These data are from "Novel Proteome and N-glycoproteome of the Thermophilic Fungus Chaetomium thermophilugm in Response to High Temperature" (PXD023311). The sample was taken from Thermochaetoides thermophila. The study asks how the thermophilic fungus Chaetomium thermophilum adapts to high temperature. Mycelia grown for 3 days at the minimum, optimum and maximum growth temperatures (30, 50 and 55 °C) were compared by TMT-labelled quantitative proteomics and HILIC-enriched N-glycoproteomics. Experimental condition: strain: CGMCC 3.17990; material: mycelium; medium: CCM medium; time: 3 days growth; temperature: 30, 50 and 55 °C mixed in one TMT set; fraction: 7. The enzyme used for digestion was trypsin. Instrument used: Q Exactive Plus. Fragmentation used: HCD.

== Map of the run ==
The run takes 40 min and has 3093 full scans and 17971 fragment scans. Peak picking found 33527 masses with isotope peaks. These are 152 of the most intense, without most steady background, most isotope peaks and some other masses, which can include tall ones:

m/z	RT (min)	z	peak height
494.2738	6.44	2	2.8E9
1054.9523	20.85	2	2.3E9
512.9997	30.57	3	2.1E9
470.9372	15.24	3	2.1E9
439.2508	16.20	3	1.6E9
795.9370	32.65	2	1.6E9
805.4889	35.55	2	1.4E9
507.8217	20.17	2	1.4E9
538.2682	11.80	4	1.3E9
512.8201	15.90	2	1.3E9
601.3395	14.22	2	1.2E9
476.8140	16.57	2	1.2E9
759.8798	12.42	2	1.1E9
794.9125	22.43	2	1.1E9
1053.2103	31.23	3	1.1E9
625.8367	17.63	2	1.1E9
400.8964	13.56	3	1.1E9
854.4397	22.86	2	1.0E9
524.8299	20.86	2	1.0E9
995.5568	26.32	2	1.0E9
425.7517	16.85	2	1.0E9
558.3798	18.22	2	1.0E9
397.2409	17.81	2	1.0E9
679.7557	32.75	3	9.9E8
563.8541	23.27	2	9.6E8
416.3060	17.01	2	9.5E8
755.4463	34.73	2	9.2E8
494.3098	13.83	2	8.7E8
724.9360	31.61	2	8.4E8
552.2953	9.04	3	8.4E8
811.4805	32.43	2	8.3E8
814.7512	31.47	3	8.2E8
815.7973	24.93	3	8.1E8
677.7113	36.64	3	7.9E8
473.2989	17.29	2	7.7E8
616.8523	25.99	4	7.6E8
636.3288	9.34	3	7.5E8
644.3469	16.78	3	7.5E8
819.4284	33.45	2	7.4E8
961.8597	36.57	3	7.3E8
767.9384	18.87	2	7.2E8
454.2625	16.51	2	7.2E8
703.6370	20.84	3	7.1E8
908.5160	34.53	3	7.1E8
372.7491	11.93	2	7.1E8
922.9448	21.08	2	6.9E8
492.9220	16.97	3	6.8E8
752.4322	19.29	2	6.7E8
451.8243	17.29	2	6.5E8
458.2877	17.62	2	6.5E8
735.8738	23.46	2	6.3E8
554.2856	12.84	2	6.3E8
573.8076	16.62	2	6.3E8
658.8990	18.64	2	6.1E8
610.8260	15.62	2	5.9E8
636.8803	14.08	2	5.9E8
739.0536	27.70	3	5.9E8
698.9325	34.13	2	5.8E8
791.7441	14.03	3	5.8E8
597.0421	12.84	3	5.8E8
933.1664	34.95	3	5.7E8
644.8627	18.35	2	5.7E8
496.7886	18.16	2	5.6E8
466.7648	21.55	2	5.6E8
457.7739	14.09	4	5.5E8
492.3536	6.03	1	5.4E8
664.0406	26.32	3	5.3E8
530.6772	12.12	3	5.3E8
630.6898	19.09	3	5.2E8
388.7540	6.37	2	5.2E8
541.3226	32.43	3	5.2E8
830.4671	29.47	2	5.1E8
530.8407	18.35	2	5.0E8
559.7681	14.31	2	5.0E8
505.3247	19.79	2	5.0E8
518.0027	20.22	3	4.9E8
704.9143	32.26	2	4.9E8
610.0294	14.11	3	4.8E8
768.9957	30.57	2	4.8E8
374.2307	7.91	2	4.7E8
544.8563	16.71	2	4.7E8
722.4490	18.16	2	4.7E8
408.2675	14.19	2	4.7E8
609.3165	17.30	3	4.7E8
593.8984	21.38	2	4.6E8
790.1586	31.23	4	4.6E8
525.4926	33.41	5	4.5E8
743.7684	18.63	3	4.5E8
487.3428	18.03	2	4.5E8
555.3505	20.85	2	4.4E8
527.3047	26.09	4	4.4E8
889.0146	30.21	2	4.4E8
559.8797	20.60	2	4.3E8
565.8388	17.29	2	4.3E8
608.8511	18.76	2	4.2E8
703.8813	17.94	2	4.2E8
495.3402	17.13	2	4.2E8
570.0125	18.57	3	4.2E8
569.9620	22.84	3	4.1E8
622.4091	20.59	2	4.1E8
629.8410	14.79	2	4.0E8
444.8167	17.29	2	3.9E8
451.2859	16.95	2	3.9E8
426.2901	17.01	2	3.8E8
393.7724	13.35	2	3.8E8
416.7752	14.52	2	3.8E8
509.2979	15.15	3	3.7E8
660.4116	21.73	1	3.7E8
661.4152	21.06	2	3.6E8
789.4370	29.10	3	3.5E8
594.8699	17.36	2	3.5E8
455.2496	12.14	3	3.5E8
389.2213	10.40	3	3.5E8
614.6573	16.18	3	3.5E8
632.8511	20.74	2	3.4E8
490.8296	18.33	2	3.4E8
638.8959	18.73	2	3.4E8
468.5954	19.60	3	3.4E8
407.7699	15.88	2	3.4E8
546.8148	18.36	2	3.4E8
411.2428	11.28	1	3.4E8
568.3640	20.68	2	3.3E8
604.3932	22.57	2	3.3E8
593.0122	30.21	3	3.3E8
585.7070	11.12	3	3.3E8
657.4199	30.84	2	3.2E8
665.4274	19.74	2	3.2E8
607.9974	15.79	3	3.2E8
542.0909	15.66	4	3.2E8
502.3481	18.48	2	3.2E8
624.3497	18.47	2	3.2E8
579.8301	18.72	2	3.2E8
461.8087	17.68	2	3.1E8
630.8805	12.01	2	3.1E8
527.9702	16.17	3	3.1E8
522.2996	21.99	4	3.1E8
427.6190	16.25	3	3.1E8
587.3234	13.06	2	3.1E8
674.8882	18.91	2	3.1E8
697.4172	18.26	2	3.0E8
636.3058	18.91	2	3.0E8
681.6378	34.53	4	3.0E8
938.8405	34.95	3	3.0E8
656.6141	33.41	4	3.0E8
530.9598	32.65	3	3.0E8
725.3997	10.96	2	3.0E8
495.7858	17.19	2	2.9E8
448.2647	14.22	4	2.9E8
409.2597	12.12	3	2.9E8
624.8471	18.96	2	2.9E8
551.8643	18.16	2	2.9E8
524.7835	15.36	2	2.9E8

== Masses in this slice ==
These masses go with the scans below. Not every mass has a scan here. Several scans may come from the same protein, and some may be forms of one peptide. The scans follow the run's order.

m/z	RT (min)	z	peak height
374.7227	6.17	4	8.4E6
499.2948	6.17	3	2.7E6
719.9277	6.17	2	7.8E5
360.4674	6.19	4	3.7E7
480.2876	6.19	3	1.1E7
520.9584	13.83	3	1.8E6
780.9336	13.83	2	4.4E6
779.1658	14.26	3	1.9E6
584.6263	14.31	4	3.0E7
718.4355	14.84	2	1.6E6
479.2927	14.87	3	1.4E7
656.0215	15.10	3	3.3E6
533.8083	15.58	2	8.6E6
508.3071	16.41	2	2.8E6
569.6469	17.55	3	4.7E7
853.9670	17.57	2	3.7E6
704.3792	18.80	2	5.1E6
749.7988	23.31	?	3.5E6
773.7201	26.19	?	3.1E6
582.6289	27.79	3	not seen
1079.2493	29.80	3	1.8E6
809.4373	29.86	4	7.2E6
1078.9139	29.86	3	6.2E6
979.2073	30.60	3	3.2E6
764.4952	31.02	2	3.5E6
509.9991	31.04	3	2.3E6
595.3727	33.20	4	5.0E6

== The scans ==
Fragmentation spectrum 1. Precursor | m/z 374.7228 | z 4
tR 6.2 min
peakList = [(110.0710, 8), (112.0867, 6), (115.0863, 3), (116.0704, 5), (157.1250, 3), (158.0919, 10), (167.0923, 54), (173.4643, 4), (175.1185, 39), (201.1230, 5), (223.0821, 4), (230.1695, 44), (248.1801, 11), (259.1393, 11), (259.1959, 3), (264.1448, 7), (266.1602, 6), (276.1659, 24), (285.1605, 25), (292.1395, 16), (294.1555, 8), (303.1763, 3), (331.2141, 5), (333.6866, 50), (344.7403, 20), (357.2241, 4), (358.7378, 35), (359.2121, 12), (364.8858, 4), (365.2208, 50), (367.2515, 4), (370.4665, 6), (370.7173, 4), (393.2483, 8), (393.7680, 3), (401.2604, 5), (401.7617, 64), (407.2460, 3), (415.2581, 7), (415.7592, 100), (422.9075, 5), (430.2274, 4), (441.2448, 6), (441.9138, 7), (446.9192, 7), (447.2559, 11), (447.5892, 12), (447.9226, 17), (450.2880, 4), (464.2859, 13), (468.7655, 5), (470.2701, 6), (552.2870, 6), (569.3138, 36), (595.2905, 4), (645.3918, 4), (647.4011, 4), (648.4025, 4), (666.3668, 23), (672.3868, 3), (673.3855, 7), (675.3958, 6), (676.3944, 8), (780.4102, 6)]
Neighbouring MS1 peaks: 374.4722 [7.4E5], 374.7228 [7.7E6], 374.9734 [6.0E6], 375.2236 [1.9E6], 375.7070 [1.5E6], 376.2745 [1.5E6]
Possible sequences: {"(+229.16)-EK(+229.16)NPH(+57.02)VTR": "75%"}
Marked peaks:
- imm. H, 110.0710
- imm. R-NH3, 112.0867
- y1-NH3, 158.0919
- y1, 175.1185
- internal-VT, 201.1230
- whole tag, 230.1695
- y2-NH3, 259.1393
- internal-PH(+57.02)-CO, 264.1448
- internal-H(+57.02)V-CO, 266.1602
- y2, 276.1659
- y4++, 285.1605
- internal-PH(+57.02), 292.1395
- internal-H(+57.02)V, 294.1555
- a1, 331.2141
- y5++, 333.6866
- y3-H2O, 357.2241
- b2++, 358.7378
- b1, 359.2121
- p-NH3++++, 370.4665
- p-NH3++++ isotope, 370.7173
- b3-NH3++, 407.2460
- b3++, 415.7592
- b4++, 464.2859
- y4-NH3, 552.2870
- y4, 569.3138
- y5, 666.3668
- y6, 780.4102

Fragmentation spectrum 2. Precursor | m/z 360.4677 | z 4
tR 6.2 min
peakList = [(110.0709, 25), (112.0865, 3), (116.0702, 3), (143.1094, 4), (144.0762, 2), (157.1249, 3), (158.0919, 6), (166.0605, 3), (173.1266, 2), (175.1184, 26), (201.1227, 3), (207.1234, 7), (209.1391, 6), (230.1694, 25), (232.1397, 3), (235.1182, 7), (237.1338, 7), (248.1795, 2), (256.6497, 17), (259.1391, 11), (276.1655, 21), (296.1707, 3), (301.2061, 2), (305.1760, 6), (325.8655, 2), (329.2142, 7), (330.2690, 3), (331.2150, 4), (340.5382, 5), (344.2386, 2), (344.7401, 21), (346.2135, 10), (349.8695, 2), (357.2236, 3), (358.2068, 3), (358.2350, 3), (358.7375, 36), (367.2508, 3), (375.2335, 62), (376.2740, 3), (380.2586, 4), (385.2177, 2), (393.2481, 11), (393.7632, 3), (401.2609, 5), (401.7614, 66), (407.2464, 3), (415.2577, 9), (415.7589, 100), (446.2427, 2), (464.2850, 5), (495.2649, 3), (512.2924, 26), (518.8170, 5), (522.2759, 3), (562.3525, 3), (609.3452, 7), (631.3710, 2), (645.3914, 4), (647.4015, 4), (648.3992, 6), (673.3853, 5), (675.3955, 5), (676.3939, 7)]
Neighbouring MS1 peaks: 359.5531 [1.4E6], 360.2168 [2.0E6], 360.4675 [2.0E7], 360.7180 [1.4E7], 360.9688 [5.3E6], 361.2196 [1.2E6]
Possible sequences: {"(+229.16)-EK(+229.16)NPHVTR": "99%"}
Marked peaks:
- imm. H, 110.0709
- imm. R-NH3, 112.0865
- y1-NH3, 158.0919
- internal-VT-CO, 173.1266
- y1, 175.1184
- internal-VT, 201.1227
- internal-PH-CO, 207.1234
- internal-HV-CO, 209.1391
- whole tag, 230.1694
- internal-PH, 235.1182
- internal-HV, 237.1338
- y4++, 256.6497
- y2-NH3, 259.1391
- y2, 276.1655
- y5-H2O++, 296.1707
- y5++, 305.1760
- a1, 331.2150
- y3-H2O, 357.2236
- y3-NH3, 358.2068
- b2++, 358.7375
- y3, 375.2335
- b3-NH3++, 407.2464
- b3++, 415.7589
- b4++, 464.2850
- y4-NH3, 495.2649
- y4, 512.2924
- y5, 609.3452

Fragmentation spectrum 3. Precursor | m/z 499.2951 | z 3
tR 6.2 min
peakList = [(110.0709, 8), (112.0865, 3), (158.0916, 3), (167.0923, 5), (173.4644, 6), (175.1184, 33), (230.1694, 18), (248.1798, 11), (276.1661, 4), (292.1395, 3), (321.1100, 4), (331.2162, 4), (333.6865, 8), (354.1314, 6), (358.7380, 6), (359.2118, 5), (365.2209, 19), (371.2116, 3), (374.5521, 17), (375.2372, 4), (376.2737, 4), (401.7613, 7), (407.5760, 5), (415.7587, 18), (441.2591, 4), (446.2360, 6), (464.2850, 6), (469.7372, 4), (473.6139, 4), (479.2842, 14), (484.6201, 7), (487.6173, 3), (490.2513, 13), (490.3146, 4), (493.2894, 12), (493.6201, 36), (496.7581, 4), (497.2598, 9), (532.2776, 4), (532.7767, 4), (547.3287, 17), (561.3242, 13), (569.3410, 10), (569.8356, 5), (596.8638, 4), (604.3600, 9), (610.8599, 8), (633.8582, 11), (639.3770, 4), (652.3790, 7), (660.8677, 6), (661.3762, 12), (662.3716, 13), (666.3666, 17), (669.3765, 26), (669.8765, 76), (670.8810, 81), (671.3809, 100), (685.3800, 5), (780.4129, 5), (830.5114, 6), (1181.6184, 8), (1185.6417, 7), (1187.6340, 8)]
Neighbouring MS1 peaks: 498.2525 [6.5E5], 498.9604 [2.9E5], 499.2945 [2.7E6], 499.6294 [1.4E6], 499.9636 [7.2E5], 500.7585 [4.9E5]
Compared with scan 2, this peptide measures about 57.02 Da heavier. The peaks in common include that scan's b2++, b3++, b4++, y1, y2 and y3. Moved by the same mass, divided by the ion's charge: scan 2's y5 to 666.3666, y5++ to 333.6865.
Possible sequences: {"(+229.16)-EK(+229.16)NPH(+57.02)VTR": "90%"}
Marked peaks:
- imm. H, 110.0709
- imm. R-NH3, 112.0865
- y1-NH3, 158.0916
- y1, 175.1184
- whole tag, 230.1694
- y2, 276.1661
- a1, 331.2162
- y5++, 333.6865
- b2++, 358.7380
- b1, 359.2118
- y3, 375.2372
- b3++, 415.7587
- b4++, 464.2850
- p-H2O+++, 493.2894
- p-NH3+++, 493.6201
- b5++, 561.3242
- y7++, 569.3410
- b6++, 610.8599
- b7-H2O++, 652.3790
- y5, 666.3666
- y6, 780.4129
- b3, 830.5114

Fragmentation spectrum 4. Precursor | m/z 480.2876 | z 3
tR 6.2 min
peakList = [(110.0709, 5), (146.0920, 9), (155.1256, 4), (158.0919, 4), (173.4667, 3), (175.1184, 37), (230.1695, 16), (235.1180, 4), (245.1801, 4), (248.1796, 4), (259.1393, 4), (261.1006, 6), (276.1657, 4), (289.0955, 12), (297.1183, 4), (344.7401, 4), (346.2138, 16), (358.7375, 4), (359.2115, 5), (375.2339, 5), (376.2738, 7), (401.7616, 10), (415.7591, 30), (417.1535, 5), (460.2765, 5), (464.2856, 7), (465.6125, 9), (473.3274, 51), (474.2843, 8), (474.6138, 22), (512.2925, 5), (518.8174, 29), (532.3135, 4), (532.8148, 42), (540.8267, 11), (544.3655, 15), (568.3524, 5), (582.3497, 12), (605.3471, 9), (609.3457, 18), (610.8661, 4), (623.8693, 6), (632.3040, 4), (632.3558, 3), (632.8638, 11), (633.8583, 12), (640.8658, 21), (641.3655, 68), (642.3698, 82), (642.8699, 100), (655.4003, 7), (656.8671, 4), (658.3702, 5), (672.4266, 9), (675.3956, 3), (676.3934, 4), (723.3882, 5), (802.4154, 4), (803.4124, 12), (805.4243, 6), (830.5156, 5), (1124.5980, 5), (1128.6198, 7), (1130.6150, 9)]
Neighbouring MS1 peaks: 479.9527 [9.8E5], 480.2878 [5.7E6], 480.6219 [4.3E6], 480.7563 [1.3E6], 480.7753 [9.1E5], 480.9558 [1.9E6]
Same neutral mass as scan 2, in a different charge state and at about the same time. Recurring here: that scan's b2++, b3++, b4++, y1, y2, y3, y4 and y5.
Possible sequences: {"(+229.16)-EK(+229.16)NPHVTR": "99%"}
Marked peaks:
- imm. H, 110.0709
- y1-NH3, 158.0919
- y1, 175.1184
- whole tag, 230.1695
- y2-NH3, 259.1393
- y2, 276.1657
- b2++, 358.7375
- b1, 359.2115
- y3, 375.2339
- b3++, 415.7591
- b4++, 464.2856
- p-H2O+++, 474.2843
- p-NH3+++, 474.6138
- y4, 512.2925
- y7-NH3++, 532.3135
- b5++, 532.8148
- y7++, 540.8267
- b6++, 582.3497
- y5, 609.3457
- b7-H2O++, 623.8693
- y6, 723.3882
- b3, 830.5156

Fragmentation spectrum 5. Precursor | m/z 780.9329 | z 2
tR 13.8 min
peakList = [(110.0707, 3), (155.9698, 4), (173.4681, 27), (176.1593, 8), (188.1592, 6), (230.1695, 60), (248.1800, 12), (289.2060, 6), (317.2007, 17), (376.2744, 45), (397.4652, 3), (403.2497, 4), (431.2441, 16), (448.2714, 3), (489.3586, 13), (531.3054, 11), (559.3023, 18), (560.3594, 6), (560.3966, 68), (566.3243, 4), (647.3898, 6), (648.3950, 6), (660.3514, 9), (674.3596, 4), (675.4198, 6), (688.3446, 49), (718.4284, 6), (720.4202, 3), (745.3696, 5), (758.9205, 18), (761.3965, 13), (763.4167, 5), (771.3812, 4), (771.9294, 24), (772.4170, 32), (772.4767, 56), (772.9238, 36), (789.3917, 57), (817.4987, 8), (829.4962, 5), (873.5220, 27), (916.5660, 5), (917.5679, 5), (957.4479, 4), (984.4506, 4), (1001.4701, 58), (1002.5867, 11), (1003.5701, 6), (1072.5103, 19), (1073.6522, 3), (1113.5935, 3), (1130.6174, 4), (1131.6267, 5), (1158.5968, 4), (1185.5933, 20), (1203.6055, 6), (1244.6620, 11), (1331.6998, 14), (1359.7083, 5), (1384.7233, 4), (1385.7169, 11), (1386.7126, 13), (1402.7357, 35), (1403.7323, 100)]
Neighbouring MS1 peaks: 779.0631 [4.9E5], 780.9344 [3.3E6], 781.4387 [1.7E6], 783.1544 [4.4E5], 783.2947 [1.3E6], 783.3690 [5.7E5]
Possible sequences: {"(+229.16)-SNQETPDALK(+229.16)": "99%"}
Marked peaks:
- whole tag, 230.1695
- a1, 289.2060
- b1, 317.2007
- y1, 376.2744
- a2, 403.2497
- b2, 431.2441
- y2, 489.3586
- a3, 531.3054
- b3, 559.3023
- y3, 560.3966
- a4, 660.3514
- y4, 675.4198
- b4, 688.3446
- a5, 761.3965
- b5-H2O, 771.3812
- p-H2O++, 771.9294
- p-NH3++, 772.4170
- y5, 772.4767
- p-NH3++ isotope, 772.9238
- b5, 789.3917
- y6, 873.5220
- b7-NH3, 984.4506
- b7, 1001.4701
- b8, 1072.5103
- y8-NH3, 1113.5935
- y8, 1130.6174
- y8 isotope, 1131.6267
- b9, 1185.5933
- y9, 1244.6620

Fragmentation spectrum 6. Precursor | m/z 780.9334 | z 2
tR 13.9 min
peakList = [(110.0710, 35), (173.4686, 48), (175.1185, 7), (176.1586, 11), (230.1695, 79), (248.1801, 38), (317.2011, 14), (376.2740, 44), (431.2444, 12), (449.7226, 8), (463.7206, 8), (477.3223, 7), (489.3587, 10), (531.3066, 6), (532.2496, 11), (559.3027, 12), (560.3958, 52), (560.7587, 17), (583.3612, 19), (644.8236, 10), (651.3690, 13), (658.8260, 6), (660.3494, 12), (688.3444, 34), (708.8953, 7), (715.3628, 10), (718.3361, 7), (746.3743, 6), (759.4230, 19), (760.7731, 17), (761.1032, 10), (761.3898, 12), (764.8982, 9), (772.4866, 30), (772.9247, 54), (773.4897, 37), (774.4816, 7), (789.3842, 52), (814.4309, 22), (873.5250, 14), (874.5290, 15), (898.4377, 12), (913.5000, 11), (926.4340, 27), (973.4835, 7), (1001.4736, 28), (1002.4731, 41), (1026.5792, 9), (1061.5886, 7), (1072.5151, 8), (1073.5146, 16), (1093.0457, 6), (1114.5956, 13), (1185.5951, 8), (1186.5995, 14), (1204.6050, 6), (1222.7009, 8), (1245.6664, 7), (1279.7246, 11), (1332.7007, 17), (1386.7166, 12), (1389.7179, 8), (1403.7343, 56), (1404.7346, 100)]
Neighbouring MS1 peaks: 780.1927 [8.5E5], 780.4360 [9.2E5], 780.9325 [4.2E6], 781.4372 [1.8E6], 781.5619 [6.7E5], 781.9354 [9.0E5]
Same precursor as scan 5 and at about the same time. Recurring here: scan 5's b5, b7, b8, b9, y1, y2, y3 and y6.
Possible sequences: {"(+229.16)-SNQETPDALK(+229.16)": "99%"}
Marked peaks:
- whole tag, 230.1695
- b1, 317.2011
- y1, 376.2740
- b2, 431.2444
- y2, 489.3587
- a3, 531.3066
- b3, 559.3027
- y3, 560.3958
- a4, 660.3494
- b4, 688.3444
- b5, 789.3842
- y6, 873.5250
- a7, 973.4835
- b7, 1001.4736
- b8, 1072.5151
- b9, 1185.5951

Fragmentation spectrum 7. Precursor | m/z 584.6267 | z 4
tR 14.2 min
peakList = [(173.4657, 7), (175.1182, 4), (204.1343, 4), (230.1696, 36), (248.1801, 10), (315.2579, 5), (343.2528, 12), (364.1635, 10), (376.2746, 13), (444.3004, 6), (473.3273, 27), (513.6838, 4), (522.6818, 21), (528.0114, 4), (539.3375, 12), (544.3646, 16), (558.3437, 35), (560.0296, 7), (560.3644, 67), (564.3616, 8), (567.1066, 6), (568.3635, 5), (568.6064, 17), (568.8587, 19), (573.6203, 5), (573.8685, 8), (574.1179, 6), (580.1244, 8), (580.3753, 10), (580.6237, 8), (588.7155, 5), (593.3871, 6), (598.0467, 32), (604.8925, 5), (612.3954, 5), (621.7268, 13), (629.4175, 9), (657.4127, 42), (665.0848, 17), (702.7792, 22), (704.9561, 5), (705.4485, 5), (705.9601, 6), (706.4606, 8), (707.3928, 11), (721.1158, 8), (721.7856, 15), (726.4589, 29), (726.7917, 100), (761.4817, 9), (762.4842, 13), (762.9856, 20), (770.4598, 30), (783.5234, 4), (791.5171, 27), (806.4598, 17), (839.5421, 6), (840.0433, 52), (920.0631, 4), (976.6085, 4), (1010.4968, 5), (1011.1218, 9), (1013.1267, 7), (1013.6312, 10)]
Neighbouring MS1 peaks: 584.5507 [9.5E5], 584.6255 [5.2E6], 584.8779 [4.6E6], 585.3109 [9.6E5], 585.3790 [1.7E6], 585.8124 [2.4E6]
Possible sequences: {"(+229.16)-LTNVPPK(+229.16)K(+229.16)PEAPK(+229.16)": "99%"}
Marked peaks:
- whole tag, 230.1696
- a1, 315.2579
- b1, 343.2528
- y1, 376.2746
- b2, 444.3004
- y2, 473.3273
- b8+++, 522.6818
- y8+++, 528.0114
- y3, 544.3646
- b3, 558.3437
- y9+++, 560.3644
- y6++, 564.3616
- p-H2O++++, 580.1244
- p-NH3++++, 580.3753
- p-NH3++++ isotope, 580.6237
- y10+++, 593.3871
- b10+++, 598.0467
- b7++, 604.8925
- b11+++, 621.7268
- a4, 629.4175
- b4, 657.4127
- y12+++, 665.0848
- y5, 770.4598
- b8++, 783.5234
- y8++, 791.5171
- y9++, 840.0433

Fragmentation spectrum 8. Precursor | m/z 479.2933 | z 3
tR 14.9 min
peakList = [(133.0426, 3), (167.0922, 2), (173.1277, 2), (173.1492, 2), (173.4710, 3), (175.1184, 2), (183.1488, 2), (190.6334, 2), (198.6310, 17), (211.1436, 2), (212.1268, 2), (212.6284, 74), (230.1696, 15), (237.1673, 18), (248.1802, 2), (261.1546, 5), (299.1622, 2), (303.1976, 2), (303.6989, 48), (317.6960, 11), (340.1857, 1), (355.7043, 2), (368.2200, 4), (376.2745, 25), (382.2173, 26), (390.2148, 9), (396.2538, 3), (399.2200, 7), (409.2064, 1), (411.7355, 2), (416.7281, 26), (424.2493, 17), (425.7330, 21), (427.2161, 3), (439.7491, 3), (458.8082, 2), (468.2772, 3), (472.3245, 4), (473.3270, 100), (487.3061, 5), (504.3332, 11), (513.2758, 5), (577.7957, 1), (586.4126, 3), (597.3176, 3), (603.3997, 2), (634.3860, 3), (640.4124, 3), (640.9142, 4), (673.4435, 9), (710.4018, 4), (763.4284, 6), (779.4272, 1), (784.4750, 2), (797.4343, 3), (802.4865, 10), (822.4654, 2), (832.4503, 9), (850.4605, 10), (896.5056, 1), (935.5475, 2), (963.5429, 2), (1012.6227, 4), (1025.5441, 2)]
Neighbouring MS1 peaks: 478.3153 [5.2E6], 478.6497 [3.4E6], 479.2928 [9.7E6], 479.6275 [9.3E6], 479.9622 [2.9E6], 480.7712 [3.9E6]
Possible sequences: {"(+229.16)-H(+57.02)PLESLPK(+229.16)": "90%"}
Marked peaks:
- internal-PL-CO, 183.1488
- internal-PL, 211.1436
- b1++, 212.6284
- whole tag, 230.1696
- y2++, 237.1673
- b2++, 261.1546
- b3++, 317.6960
- internal-PLE, 340.1857
- y1, 376.2745
- b4++, 382.2173
- a1, 396.2538
- b5-H2O++, 416.7281
- b1, 424.2493
- b5++, 425.7330
- internal-PLES, 427.2161
- y2, 473.3270
- y3, 586.4126
- b3, 634.3860
- y4, 673.4435
- b4, 763.4284
- y5-H2O, 784.4750
- y5, 802.4865
- a5, 822.4654
- b5-H2O, 832.4503
- b5, 850.4605
- a6, 935.5475
- b6, 963.5429
- y7, 1012.6227

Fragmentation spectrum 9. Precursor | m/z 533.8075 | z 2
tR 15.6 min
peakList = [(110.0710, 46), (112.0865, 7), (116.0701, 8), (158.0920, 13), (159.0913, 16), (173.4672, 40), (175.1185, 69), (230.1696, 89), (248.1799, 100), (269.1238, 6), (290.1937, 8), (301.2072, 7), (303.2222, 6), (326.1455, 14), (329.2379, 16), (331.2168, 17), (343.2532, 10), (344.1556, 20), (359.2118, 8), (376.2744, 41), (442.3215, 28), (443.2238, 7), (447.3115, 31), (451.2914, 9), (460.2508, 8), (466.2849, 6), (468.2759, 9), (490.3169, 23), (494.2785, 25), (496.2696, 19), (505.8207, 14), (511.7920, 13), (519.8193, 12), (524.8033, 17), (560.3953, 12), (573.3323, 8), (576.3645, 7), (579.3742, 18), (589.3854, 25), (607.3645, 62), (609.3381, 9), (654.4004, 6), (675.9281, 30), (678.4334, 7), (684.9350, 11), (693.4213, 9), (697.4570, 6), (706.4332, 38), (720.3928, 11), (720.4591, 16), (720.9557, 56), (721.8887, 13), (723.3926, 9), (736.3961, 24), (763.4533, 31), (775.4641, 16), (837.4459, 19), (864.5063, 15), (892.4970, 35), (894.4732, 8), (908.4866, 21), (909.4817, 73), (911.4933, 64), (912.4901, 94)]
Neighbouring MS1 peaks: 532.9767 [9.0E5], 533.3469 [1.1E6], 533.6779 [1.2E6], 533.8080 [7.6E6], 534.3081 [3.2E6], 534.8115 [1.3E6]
Possible sequences: {"(+229.16)-TYLVGER": "99%"}
Marked peaks:
- imm. R-NH3, 112.0865
- y1-NH3, 158.0920
- y1, 175.1185
- whole tag, 230.1696
- a1, 303.2222
- b1, 331.2168
- y3-NH3, 344.1556
- y4-NH3, 443.2238
- y4, 460.2508
- a2, 466.2849
- b2, 494.2785
- p-H2O++, 524.8033
- y5, 573.3323
- a3, 579.3742
- b3, 607.3645
- a4, 678.4334
- b4, 706.4332
- y6, 736.3961
- b5, 763.4533
- a6, 864.5063
- b6, 892.4970

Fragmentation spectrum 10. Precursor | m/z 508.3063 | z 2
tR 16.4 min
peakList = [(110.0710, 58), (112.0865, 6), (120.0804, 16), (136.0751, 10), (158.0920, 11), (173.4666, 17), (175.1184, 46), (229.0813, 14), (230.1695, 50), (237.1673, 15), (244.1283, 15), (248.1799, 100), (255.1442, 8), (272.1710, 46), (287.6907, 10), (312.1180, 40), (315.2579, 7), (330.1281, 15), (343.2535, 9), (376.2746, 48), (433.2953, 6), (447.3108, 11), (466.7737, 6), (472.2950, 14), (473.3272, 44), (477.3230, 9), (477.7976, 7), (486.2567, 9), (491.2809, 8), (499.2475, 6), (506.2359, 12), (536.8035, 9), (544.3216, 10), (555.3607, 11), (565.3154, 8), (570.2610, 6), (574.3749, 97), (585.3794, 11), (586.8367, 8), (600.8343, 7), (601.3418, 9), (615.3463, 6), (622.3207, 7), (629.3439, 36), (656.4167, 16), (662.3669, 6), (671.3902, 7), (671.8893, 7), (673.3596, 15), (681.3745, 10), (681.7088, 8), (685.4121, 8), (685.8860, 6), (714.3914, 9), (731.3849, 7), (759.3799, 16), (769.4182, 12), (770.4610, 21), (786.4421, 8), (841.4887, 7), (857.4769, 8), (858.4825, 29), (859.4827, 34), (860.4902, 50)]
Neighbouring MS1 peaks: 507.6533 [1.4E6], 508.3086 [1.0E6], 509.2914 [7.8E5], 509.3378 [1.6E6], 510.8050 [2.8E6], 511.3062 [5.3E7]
Possible sequences: {"(+229.16)-LELANAR": "90%"}
Marked peaks:
- imm. R-NH3, 112.0865
- y1-NH3, 158.0920
- y1, 175.1184
- whole tag, 230.1695
- a1, 315.2579
- b1, 343.2535
- b2, 472.2950
- y5, 544.3216
- b3, 585.3794
- b4, 656.4167
- y6, 673.3596
- b5, 770.4610
- b6, 841.4887

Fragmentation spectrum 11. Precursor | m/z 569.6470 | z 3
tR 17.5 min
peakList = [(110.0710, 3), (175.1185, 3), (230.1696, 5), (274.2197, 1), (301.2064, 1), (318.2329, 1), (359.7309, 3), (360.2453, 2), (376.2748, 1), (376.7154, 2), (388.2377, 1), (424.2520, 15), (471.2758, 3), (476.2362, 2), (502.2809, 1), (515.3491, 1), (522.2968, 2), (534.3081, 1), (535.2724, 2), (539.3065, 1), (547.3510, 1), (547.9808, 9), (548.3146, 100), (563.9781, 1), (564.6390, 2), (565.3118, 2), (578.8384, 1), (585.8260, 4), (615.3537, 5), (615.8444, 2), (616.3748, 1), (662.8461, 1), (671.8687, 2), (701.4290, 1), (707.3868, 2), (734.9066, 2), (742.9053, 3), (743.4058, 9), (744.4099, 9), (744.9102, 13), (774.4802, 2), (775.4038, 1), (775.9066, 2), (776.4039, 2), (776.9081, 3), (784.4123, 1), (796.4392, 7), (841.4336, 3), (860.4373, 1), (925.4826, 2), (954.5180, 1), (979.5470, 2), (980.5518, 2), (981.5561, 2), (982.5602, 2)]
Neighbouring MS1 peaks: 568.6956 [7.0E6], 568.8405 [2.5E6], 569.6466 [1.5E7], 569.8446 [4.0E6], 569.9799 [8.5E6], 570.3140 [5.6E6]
Possible sequences: {"(+229.16)-ASM(+15.99)PLDEWK(+229.16)R": "90%"}
Marked peaks:
- y1, 175.1185
- whole tag, 230.1696
- b1, 301.2064
- y3++, 359.7309
- a2, 360.2453
- b2, 388.2377
- y4++, 424.2520
- b3-CH4SO, 471.2758
- y2-NH3, 515.3491
- b3, 535.2724
- p-CH4SO+++, 548.3146
- y3-NH3, 701.4290
- b6-CH4SO, 796.4392
- b6, 860.4373
- b7-CH4SO, 925.4826

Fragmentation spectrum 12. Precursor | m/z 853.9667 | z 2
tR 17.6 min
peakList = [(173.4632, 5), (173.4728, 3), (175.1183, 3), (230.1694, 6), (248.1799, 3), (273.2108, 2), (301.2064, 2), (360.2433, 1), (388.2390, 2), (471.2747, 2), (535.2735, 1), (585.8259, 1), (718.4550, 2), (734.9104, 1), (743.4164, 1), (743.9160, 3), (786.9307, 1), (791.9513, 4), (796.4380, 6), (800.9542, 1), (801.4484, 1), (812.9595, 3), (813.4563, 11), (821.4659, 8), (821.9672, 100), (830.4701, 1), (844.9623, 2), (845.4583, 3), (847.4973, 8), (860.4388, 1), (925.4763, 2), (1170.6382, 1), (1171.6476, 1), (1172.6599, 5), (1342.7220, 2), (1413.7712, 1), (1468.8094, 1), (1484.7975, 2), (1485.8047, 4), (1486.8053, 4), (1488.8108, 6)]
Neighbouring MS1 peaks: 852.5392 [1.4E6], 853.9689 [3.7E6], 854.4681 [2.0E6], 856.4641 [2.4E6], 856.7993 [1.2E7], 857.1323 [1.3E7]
Same neutral mass as scan 11, at another charge and at about the same time. Recurring here: scan 11's b1, b2, b3, b6 and y1.
Possible sequences: {"(+229.16)-ASM(+15.99)PLDEWK(+229.16)R": "99%"}
Marked peaks:
- y1, 175.1183
- whole tag, 230.1694
- a1, 273.2108
- b1, 301.2064
- a2, 360.2433
- b2, 388.2390
- b3-CH4SO, 471.2747
- b3, 535.2735
- y3, 718.4550
- b6-CH4SO, 796.4380
- p-CH4SO++, 821.9672
- y4-NH3, 830.4701
- p-H2O++, 844.9623
- p-NH3++, 845.4583
- y4, 847.4973
- b6, 860.4388
- b7-CH4SO, 925.4763
- y7, 1172.6599
- y9-CH4SO, 1342.7220
- b9-CH4SO, 1468.8094

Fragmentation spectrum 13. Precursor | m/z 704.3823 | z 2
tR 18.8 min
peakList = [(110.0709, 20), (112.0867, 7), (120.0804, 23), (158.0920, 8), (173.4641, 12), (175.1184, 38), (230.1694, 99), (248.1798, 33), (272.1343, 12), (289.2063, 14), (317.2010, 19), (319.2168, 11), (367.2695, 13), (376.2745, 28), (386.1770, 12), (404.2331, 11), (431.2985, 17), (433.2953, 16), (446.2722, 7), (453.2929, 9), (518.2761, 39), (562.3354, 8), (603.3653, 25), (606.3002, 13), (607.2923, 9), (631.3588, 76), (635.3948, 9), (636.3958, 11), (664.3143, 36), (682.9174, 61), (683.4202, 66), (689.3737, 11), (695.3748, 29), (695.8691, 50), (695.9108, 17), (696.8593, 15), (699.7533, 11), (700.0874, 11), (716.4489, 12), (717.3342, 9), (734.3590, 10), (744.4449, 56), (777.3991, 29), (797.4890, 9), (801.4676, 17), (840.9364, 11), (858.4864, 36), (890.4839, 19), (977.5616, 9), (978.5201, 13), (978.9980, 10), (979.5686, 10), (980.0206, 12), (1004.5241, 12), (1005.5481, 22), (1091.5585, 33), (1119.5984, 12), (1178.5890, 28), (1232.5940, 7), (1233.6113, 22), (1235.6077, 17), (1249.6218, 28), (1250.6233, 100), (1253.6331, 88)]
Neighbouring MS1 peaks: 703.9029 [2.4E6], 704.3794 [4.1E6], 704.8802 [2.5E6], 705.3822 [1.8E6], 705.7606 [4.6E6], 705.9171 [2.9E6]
Possible sequences: {"(+229.16)-SSNLIGGFNNR": "99%"}
Marked peaks:
- imm. R-NH3, 112.0867
- imm. F, 120.0804
- y1-NH3, 158.0920
- y1, 175.1184
- whole tag, 230.1694
- y2-NH3, 272.1343
- a1, 289.2063
- b1, 317.2010
- y3-NH3, 386.1770
- b2, 404.2331
- b3, 518.2761
- a4, 603.3653
- y5, 607.2923
- b4, 631.3588
- y6, 664.3143
- p-H2O++, 695.3748
- p-NH3++, 695.8691
- a5, 716.4489
- b5, 744.4449
- y7, 777.3991
- b6, 801.4676
- b7, 858.4864
- y8, 890.4839
- a8, 977.5616
- y9, 1004.5241
- b8, 1005.5481
- y10, 1091.5585
- b9, 1119.5984

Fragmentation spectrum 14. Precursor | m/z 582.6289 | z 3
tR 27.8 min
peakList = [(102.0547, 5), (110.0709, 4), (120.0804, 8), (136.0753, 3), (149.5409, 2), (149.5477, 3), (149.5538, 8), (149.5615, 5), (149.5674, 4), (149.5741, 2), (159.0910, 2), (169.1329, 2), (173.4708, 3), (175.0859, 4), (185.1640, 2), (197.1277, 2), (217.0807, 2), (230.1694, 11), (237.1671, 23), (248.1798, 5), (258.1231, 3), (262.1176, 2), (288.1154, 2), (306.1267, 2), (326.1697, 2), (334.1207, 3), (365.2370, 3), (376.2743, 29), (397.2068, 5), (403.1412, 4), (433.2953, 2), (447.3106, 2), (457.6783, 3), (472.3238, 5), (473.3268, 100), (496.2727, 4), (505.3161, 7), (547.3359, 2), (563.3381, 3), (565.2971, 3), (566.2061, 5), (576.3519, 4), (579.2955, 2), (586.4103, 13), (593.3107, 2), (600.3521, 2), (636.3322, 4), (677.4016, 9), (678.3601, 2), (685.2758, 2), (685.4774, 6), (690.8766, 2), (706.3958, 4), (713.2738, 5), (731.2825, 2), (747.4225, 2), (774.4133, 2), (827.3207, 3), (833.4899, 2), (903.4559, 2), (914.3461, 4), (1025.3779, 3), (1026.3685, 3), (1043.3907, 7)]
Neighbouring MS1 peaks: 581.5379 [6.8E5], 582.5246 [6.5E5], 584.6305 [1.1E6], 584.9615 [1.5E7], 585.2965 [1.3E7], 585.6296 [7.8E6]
Possible sequences: {"WM(+15.99)SYFNSEVLPK(+229.16)": "95%"}
Marked peaks:
- imm. E, 102.0547
- imm. F, 120.0804
- imm. Y, 136.0753
- imm. W, 159.0910
- internal-SE, 217.0807
- whole tag, 230.1694
- y2++, 237.1671
- internal-FN, 262.1176
- a2, 306.1267
- b2, 334.1207
- y1, 376.2743
- b3-H2O, 403.1412
- y2, 473.3268
- b4-H2O, 566.2061
- y3, 586.4103
- y4, 685.4774
- b5-H2O, 713.2738
- b5, 731.2825
- b6-H2O, 827.3207
- b7-H2O, 914.3461
- b8-H2O, 1043.3907

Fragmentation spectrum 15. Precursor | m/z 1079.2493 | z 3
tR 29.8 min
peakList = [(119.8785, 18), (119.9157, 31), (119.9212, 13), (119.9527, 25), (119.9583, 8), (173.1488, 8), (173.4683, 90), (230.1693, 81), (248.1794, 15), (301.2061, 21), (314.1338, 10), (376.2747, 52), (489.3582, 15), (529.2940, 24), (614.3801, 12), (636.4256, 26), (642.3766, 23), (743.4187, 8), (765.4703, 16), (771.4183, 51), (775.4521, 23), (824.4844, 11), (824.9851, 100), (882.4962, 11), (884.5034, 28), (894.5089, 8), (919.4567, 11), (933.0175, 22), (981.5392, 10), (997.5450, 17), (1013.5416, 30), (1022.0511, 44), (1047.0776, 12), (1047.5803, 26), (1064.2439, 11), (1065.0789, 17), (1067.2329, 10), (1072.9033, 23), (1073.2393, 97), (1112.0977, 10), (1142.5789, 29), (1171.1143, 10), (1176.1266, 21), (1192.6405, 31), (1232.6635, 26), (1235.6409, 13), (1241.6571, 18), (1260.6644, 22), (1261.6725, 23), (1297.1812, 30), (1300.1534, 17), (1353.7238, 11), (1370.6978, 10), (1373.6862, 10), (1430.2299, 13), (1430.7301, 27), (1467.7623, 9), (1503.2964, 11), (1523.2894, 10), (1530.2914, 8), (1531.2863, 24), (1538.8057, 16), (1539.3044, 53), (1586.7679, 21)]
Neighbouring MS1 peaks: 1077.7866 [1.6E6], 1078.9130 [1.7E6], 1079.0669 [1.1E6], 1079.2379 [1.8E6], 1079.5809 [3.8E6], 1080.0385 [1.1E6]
Possible sequences: {"(+229.16)-ANNLEIEEVETDVK(+229.16)NPSEEFLK(+229.16) via the M+1 peak": "99%"}
Marked peaks:
- whole tag, 230.1693
- b1, 301.2061
- internal-PSE, 314.1338
- y1, 376.2747
- y2, 489.3582
- b3, 529.2940
- a4, 614.3801
- y3, 636.4256
- b4, 642.3766
- a5, 743.4187
- y4, 765.4703
- b5, 771.4183
- y9++, 775.4521
- y10++, 824.9851
- y11++, 882.4962
- b6, 884.5034
- y5, 894.5089
- y12++, 933.0175
- y6, 981.5392
- y13++, 997.5450
- b7, 1013.5416
- b14++, 1022.0511
- y14++, 1047.0776
- y14++ isotope, 1047.5803
- p-H2O+++, 1072.9033
- p-NH3+++, 1073.2393
- b8, 1142.5789
- b17++, 1171.1143
- y16++, 1176.1266
- y8, 1192.6405
- y17++, 1232.6635
- b18++, 1235.6409
- b9, 1241.6571
- y18++, 1297.1812
- b19++, 1300.1534
- y19++, 1353.7238
- b10, 1370.6978
- b20++, 1373.6862
- b21++, 1430.2299
- b21++ isotope, 1430.7301
- y21++, 1467.7623
- b12, 1586.7679

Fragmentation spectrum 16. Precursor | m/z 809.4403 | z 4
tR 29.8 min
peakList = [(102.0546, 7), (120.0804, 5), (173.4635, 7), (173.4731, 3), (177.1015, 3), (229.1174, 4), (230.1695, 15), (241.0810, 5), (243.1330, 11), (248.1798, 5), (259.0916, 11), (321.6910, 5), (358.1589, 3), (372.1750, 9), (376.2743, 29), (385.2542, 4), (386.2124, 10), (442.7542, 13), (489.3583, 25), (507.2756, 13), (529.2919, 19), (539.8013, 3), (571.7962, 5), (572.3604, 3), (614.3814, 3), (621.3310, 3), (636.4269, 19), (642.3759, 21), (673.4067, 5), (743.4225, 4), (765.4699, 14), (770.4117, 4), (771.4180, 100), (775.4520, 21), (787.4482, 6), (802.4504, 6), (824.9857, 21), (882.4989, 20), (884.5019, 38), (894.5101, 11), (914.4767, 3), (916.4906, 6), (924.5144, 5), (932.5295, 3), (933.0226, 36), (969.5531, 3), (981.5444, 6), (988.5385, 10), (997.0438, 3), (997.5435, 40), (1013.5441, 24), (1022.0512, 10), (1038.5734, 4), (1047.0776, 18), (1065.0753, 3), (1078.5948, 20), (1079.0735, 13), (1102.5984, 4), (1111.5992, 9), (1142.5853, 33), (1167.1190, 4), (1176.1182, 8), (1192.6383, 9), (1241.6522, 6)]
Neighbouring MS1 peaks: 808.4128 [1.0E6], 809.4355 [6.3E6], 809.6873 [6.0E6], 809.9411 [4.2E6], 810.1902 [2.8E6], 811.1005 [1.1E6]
Possible sequences: {"(+229.16)-ANNLEIEEVETDVK(+229.16)NPSEEFLK(+229.16)": "99%"}
Marked peaks:
- imm. E, 102.0546
- imm. F, 120.0804
- internal-EV, 229.1174
- whole tag, 230.1695
- internal-EE-H2O, 241.0810
- internal-LE, 243.1330
- internal-EE, 259.0916
- internal-EEV, 358.1589
- internal-EIE, 372.1750
- y1, 376.2743
- y2, 489.3583
- b3, 529.2919
- y7++, 539.8013
- internal-DVK(+229.16), 572.3604
- a4, 614.3814
- y3, 636.4269
- b4, 642.3759
- internal-TDVK(+229.16), 673.4067
- a5, 743.4225
- y4, 765.4699
- b5, 771.4180
- y9++, 775.4520
- y10++, 824.9857
- y11++, 882.4989
- b6, 884.5019
- y5, 894.5101
- y12-NH3++, 924.5144
- y12++, 933.0226
- y6, 981.5444
- y13-H2O++, 988.5385
- y13++, 997.5435
- b7, 1013.5441
- b14++, 1022.0512
- y14-NH3++, 1038.5734
- y14++, 1047.0776
- y7, 1078.5948
- b15++, 1079.0735
- y15-H2O++, 1102.5984
- y15++, 1111.5992
- b8, 1142.5853
- y16-H2O++, 1167.1190
- y16++, 1176.1182
- y8, 1192.6383
- b9, 1241.6522

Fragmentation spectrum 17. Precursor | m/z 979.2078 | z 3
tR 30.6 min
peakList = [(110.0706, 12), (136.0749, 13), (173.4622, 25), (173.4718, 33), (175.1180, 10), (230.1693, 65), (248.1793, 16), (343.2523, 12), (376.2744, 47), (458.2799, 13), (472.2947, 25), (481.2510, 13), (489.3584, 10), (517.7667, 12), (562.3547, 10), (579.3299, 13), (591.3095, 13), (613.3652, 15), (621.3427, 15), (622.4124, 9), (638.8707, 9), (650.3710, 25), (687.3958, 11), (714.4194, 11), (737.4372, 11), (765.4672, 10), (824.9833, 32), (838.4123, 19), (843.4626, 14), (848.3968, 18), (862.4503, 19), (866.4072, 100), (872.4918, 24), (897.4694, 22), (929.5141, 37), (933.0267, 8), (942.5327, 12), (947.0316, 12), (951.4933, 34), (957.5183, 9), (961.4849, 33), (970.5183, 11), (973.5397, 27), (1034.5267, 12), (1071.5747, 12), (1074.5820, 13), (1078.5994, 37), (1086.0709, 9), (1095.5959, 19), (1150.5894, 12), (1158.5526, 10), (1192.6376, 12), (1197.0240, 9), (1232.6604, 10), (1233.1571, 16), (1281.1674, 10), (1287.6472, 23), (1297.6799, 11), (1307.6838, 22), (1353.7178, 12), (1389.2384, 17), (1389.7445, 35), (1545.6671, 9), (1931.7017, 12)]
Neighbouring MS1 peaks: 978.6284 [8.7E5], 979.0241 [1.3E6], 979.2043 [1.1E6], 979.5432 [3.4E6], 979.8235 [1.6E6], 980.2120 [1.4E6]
Against scan 16, the neutral mass is about 299.13 Da lighter. Shared peaks include scan 16's y1, y2, y4, y7, y8, y10++ and y12++. Moved by the same mass: that scan's b4 to 343.2523 (b1 here), b5 to 472.2947 (b2 here), b7 to 714.4194 (b4 here), b8 to 843.4626 (b5 here), b9 to 942.5327 (b6 here).
Possible sequences: {"(+229.16)-LEIEEVETDVK(+229.16)NPSEEFLK(+229.16)": "99%"}
Marked peaks:
- whole tag, 230.1693
- b1, 343.2523
- y1, 376.2744
- b2, 472.2947
- y2, 489.3584
- b4, 714.4194
- y4, 765.4672
- y10++, 824.9833
- b5, 843.4626
- b11++, 872.4918
- b12++, 929.5141
- y12++, 933.0267
- b6, 942.5327
- p-NH3+++, 973.5397
- b7, 1071.5747
- y7, 1078.5994
- b15++, 1086.0709
- b16++, 1150.5894
- y8, 1192.6376
- y17++, 1232.6604
- y17++ isotope, 1233.1571
- b9, 1287.6472

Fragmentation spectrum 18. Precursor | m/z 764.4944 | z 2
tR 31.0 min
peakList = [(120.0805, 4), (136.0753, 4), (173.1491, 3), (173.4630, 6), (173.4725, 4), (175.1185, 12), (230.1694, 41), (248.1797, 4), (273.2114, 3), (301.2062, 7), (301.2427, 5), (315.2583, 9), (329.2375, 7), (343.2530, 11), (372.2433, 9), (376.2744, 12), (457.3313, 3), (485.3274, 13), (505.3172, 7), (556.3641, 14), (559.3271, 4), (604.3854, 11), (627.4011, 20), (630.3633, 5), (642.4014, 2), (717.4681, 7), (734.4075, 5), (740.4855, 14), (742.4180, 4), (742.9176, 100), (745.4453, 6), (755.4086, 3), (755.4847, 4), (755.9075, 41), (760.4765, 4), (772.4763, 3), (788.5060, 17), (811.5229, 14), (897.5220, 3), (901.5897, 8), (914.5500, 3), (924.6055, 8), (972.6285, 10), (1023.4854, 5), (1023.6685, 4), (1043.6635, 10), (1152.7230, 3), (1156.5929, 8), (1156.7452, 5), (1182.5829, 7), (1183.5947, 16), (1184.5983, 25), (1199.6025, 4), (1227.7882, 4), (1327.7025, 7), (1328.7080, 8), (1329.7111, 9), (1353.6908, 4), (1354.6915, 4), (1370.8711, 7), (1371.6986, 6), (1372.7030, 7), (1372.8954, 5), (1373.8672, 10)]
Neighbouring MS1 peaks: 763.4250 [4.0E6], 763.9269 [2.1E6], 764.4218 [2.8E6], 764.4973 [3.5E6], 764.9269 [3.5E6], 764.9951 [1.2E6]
Possible sequences: {"(+229.16)-AALAAIAIVEK(+229.16)": "99%"}
Marked peaks:
- whole tag, 230.1694
- a1, 273.2114
- b1, 301.2062
- b2, 372.2433
- y1, 376.2744
- a3, 457.3313
- b3, 485.3274
- y2, 505.3172
- b4, 556.3641
- y3, 604.3854
- b5, 627.4011
- y4, 717.4681
- b6, 740.4855
- p-H2O++, 755.4847
- y5, 788.5060
- b7, 811.5229
- y6, 901.5897
- b8, 924.6055
- y7, 972.6285
- b9, 1023.6685
- y8, 1043.6635
- b10, 1152.7230
- y9, 1156.7452
- y10, 1227.7882

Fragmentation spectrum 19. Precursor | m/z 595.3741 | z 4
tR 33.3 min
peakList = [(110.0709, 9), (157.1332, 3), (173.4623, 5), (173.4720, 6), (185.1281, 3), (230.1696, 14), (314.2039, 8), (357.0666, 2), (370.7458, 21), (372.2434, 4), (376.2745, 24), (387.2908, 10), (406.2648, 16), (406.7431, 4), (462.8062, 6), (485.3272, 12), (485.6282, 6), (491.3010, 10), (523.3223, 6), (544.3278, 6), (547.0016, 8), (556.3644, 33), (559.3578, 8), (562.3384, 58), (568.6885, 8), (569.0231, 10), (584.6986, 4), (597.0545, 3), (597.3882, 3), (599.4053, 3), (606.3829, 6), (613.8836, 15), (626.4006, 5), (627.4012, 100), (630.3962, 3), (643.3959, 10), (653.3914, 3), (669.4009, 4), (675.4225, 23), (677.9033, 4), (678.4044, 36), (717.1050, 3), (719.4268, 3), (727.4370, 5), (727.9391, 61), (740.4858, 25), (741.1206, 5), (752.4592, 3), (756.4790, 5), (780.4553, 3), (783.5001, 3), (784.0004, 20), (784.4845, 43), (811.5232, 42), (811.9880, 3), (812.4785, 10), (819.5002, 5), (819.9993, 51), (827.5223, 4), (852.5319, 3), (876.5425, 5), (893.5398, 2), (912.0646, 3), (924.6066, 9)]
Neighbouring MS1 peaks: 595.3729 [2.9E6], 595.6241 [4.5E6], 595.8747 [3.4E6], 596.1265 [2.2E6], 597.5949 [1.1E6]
Compared with scan 18, this peptide measures about 850.49 Da heavier. The peaks in common include that scan's b2, b3, b4, b5, b6, b7, b8 and y1.
Possible sequences: {"(+229.16)-AALAAIAIVE(+57.02)K(+229.16)HLADK(+229.16)": "85%"}
Marked peaks:
- imm. H, 110.0709
- internal-AL-CO, 157.1332
- internal-AL, 185.1281
- whole tag, 230.1696
- b2, 372.2434
- y1, 376.2745
- y5++, 406.7431
- b3, 485.3272
- y8+++, 485.6282
- y2, 491.3010
- y9+++, 523.3223
- y3-H2O, 544.3278
- y10+++, 547.0016
- b4, 556.3644
- y3, 562.3384
- b12+++, 568.6885
- b12+++ isotope, 569.0231
- y11+++, 584.6986
- a5, 599.4053
- b13+++, 606.3829
- b5, 627.4012
- internal-VE(+57.02)K(+229.16), 643.3959
- y7-H2O++, 669.4009
- y4, 675.4225
- y7++, 678.4044
- y8-NH3++, 719.4268
- y8++, 727.9391
- b6, 740.4858
- internal-IVE(+57.02)K(+229.16), 756.4790
- internal-VE(+57.02)K(+229.16)H, 780.4553
- b11++, 784.0004
- y9++, 784.4845
- b7, 811.5232
- y5, 812.4785
- y10++, 819.9993
- b12++, 852.5319
- y11++, 876.5425
- y12++, 912.0646
- b8, 924.6066

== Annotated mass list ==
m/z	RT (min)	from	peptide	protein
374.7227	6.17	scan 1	(+229.16)-EK(+229.16)NPH(+57.02)VTR (uncertain)	Elongation factor 1-gamma-like protein (G0SGX0), if the peptide is right
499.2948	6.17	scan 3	(+229.16)-EK(+229.16)NPH(+57.02)VTR	Elongation factor 1-gamma-like protein (G0SGX0)
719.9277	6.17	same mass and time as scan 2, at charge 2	(+229.16)-EK(+229.16)NPHVTR	Elongation factor 1-gamma-like protein (G0SGX0)
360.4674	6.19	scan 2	(+229.16)-EK(+229.16)NPHVTR	Elongation factor 1-gamma-like protein (G0SGX0)
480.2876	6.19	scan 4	(+229.16)-EK(+229.16)NPHVTR	Elongation factor 1-gamma-like protein (G0SGX0)
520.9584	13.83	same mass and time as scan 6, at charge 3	(+229.16)-SNQETPDALK(+229.16)	Elongation factor 1-gamma-like protein (G0SGX0)
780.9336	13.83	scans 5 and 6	(+229.16)-SNQETPDALK(+229.16)	Elongation factor 1-gamma-like protein (G0SGX0)
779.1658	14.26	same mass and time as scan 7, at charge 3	(+229.16)-LTNVPPK(+229.16)K(+229.16)PEAPK(+229.16)	Elongation factor 1-gamma-like protein (G0SGX0)
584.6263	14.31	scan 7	(+229.16)-LTNVPPK(+229.16)K(+229.16)PEAPK(+229.16)	Elongation factor 1-gamma-like protein (G0SGX0)
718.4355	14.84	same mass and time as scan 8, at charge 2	(+229.16)-H(+57.02)PLESLPK(+229.16)	Elongation factor 1-gamma-like protein (G0SGX0)
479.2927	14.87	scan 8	(+229.16)-H(+57.02)PLESLPK(+229.16)	Elongation factor 1-gamma-like protein (G0SGX0)
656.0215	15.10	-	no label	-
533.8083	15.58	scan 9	(+229.16)-TYLVGER	Elongation factor 1-gamma-like protein (G0SGX0)
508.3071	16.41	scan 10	(+229.16)-LELANAR	Putative myosin type-2 heavy chain protein (G0S1V2)
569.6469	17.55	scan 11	(+229.16)-ASM(+15.99)PLDEWK(+229.16)R	Elongation factor 1-gamma-like protein (G0SGX0)
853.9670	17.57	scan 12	(+229.16)-ASM(+15.99)PLDEWK(+229.16)R	Elongation factor 1-gamma-like protein (G0SGX0)
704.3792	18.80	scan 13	(+229.16)-SSNLIGGFNNR	Elongation factor 1-gamma-like protein (G0SGX0)
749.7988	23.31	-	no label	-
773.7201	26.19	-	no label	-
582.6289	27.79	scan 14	WM(+15.99)SYFNSEVLPK(+229.16)	Elongation factor 1-gamma-like protein (G0SGX0)
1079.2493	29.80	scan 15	(+229.16)-ANNLEIEEVETDVK(+229.16)NPSEEFLK(+229.16) via the M+1 peak	Elongation factor 1-gamma-like protein (G0SGX0)
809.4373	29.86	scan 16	(+229.16)-ANNLEIEEVETDVK(+229.16)NPSEEFLK(+229.16)	Elongation factor 1-gamma-like protein (G0SGX0)
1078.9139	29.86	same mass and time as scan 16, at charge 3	(+229.16)-ANNLEIEEVETDVK(+229.16)NPSEEFLK(+229.16)	Elongation factor 1-gamma-like protein (G0SGX0)
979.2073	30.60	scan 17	(+229.16)-LEIEEVETDVK(+229.16)NPSEEFLK(+229.16)	Elongation factor 1-gamma-like protein (G0SGX0)
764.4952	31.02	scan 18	(+229.16)-AALAAIAIVEK(+229.16)	Elongation factor 1-gamma-like protein (G0SGX0)
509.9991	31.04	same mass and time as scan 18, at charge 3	(+229.16)-AALAAIAIVEK(+229.16)	Elongation factor 1-gamma-like protein (G0SGX0)
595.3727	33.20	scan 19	(+229.16)-AALAAIAIVE(+57.02)K(+229.16)HLADK(+229.16)	Elongation factor 1-gamma-like protein (G0SGX0)

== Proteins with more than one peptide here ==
- Scans 2, 3, 4, 5, 6, 7, 8, 9, 11, 12, 13, 14, 15, 16, 17, 18 and 19: 12 peptides of Elongation factor 1-gamma-like protein (CTHT_0067860, G0SGX0, Chaetomium thermophilum). These scans cover residues 24-45, 96-107, 132-154, 180-187, 213-225, 255-272, 275-284 and 314-324 of its 413 residues. Scan 1 may belong here too.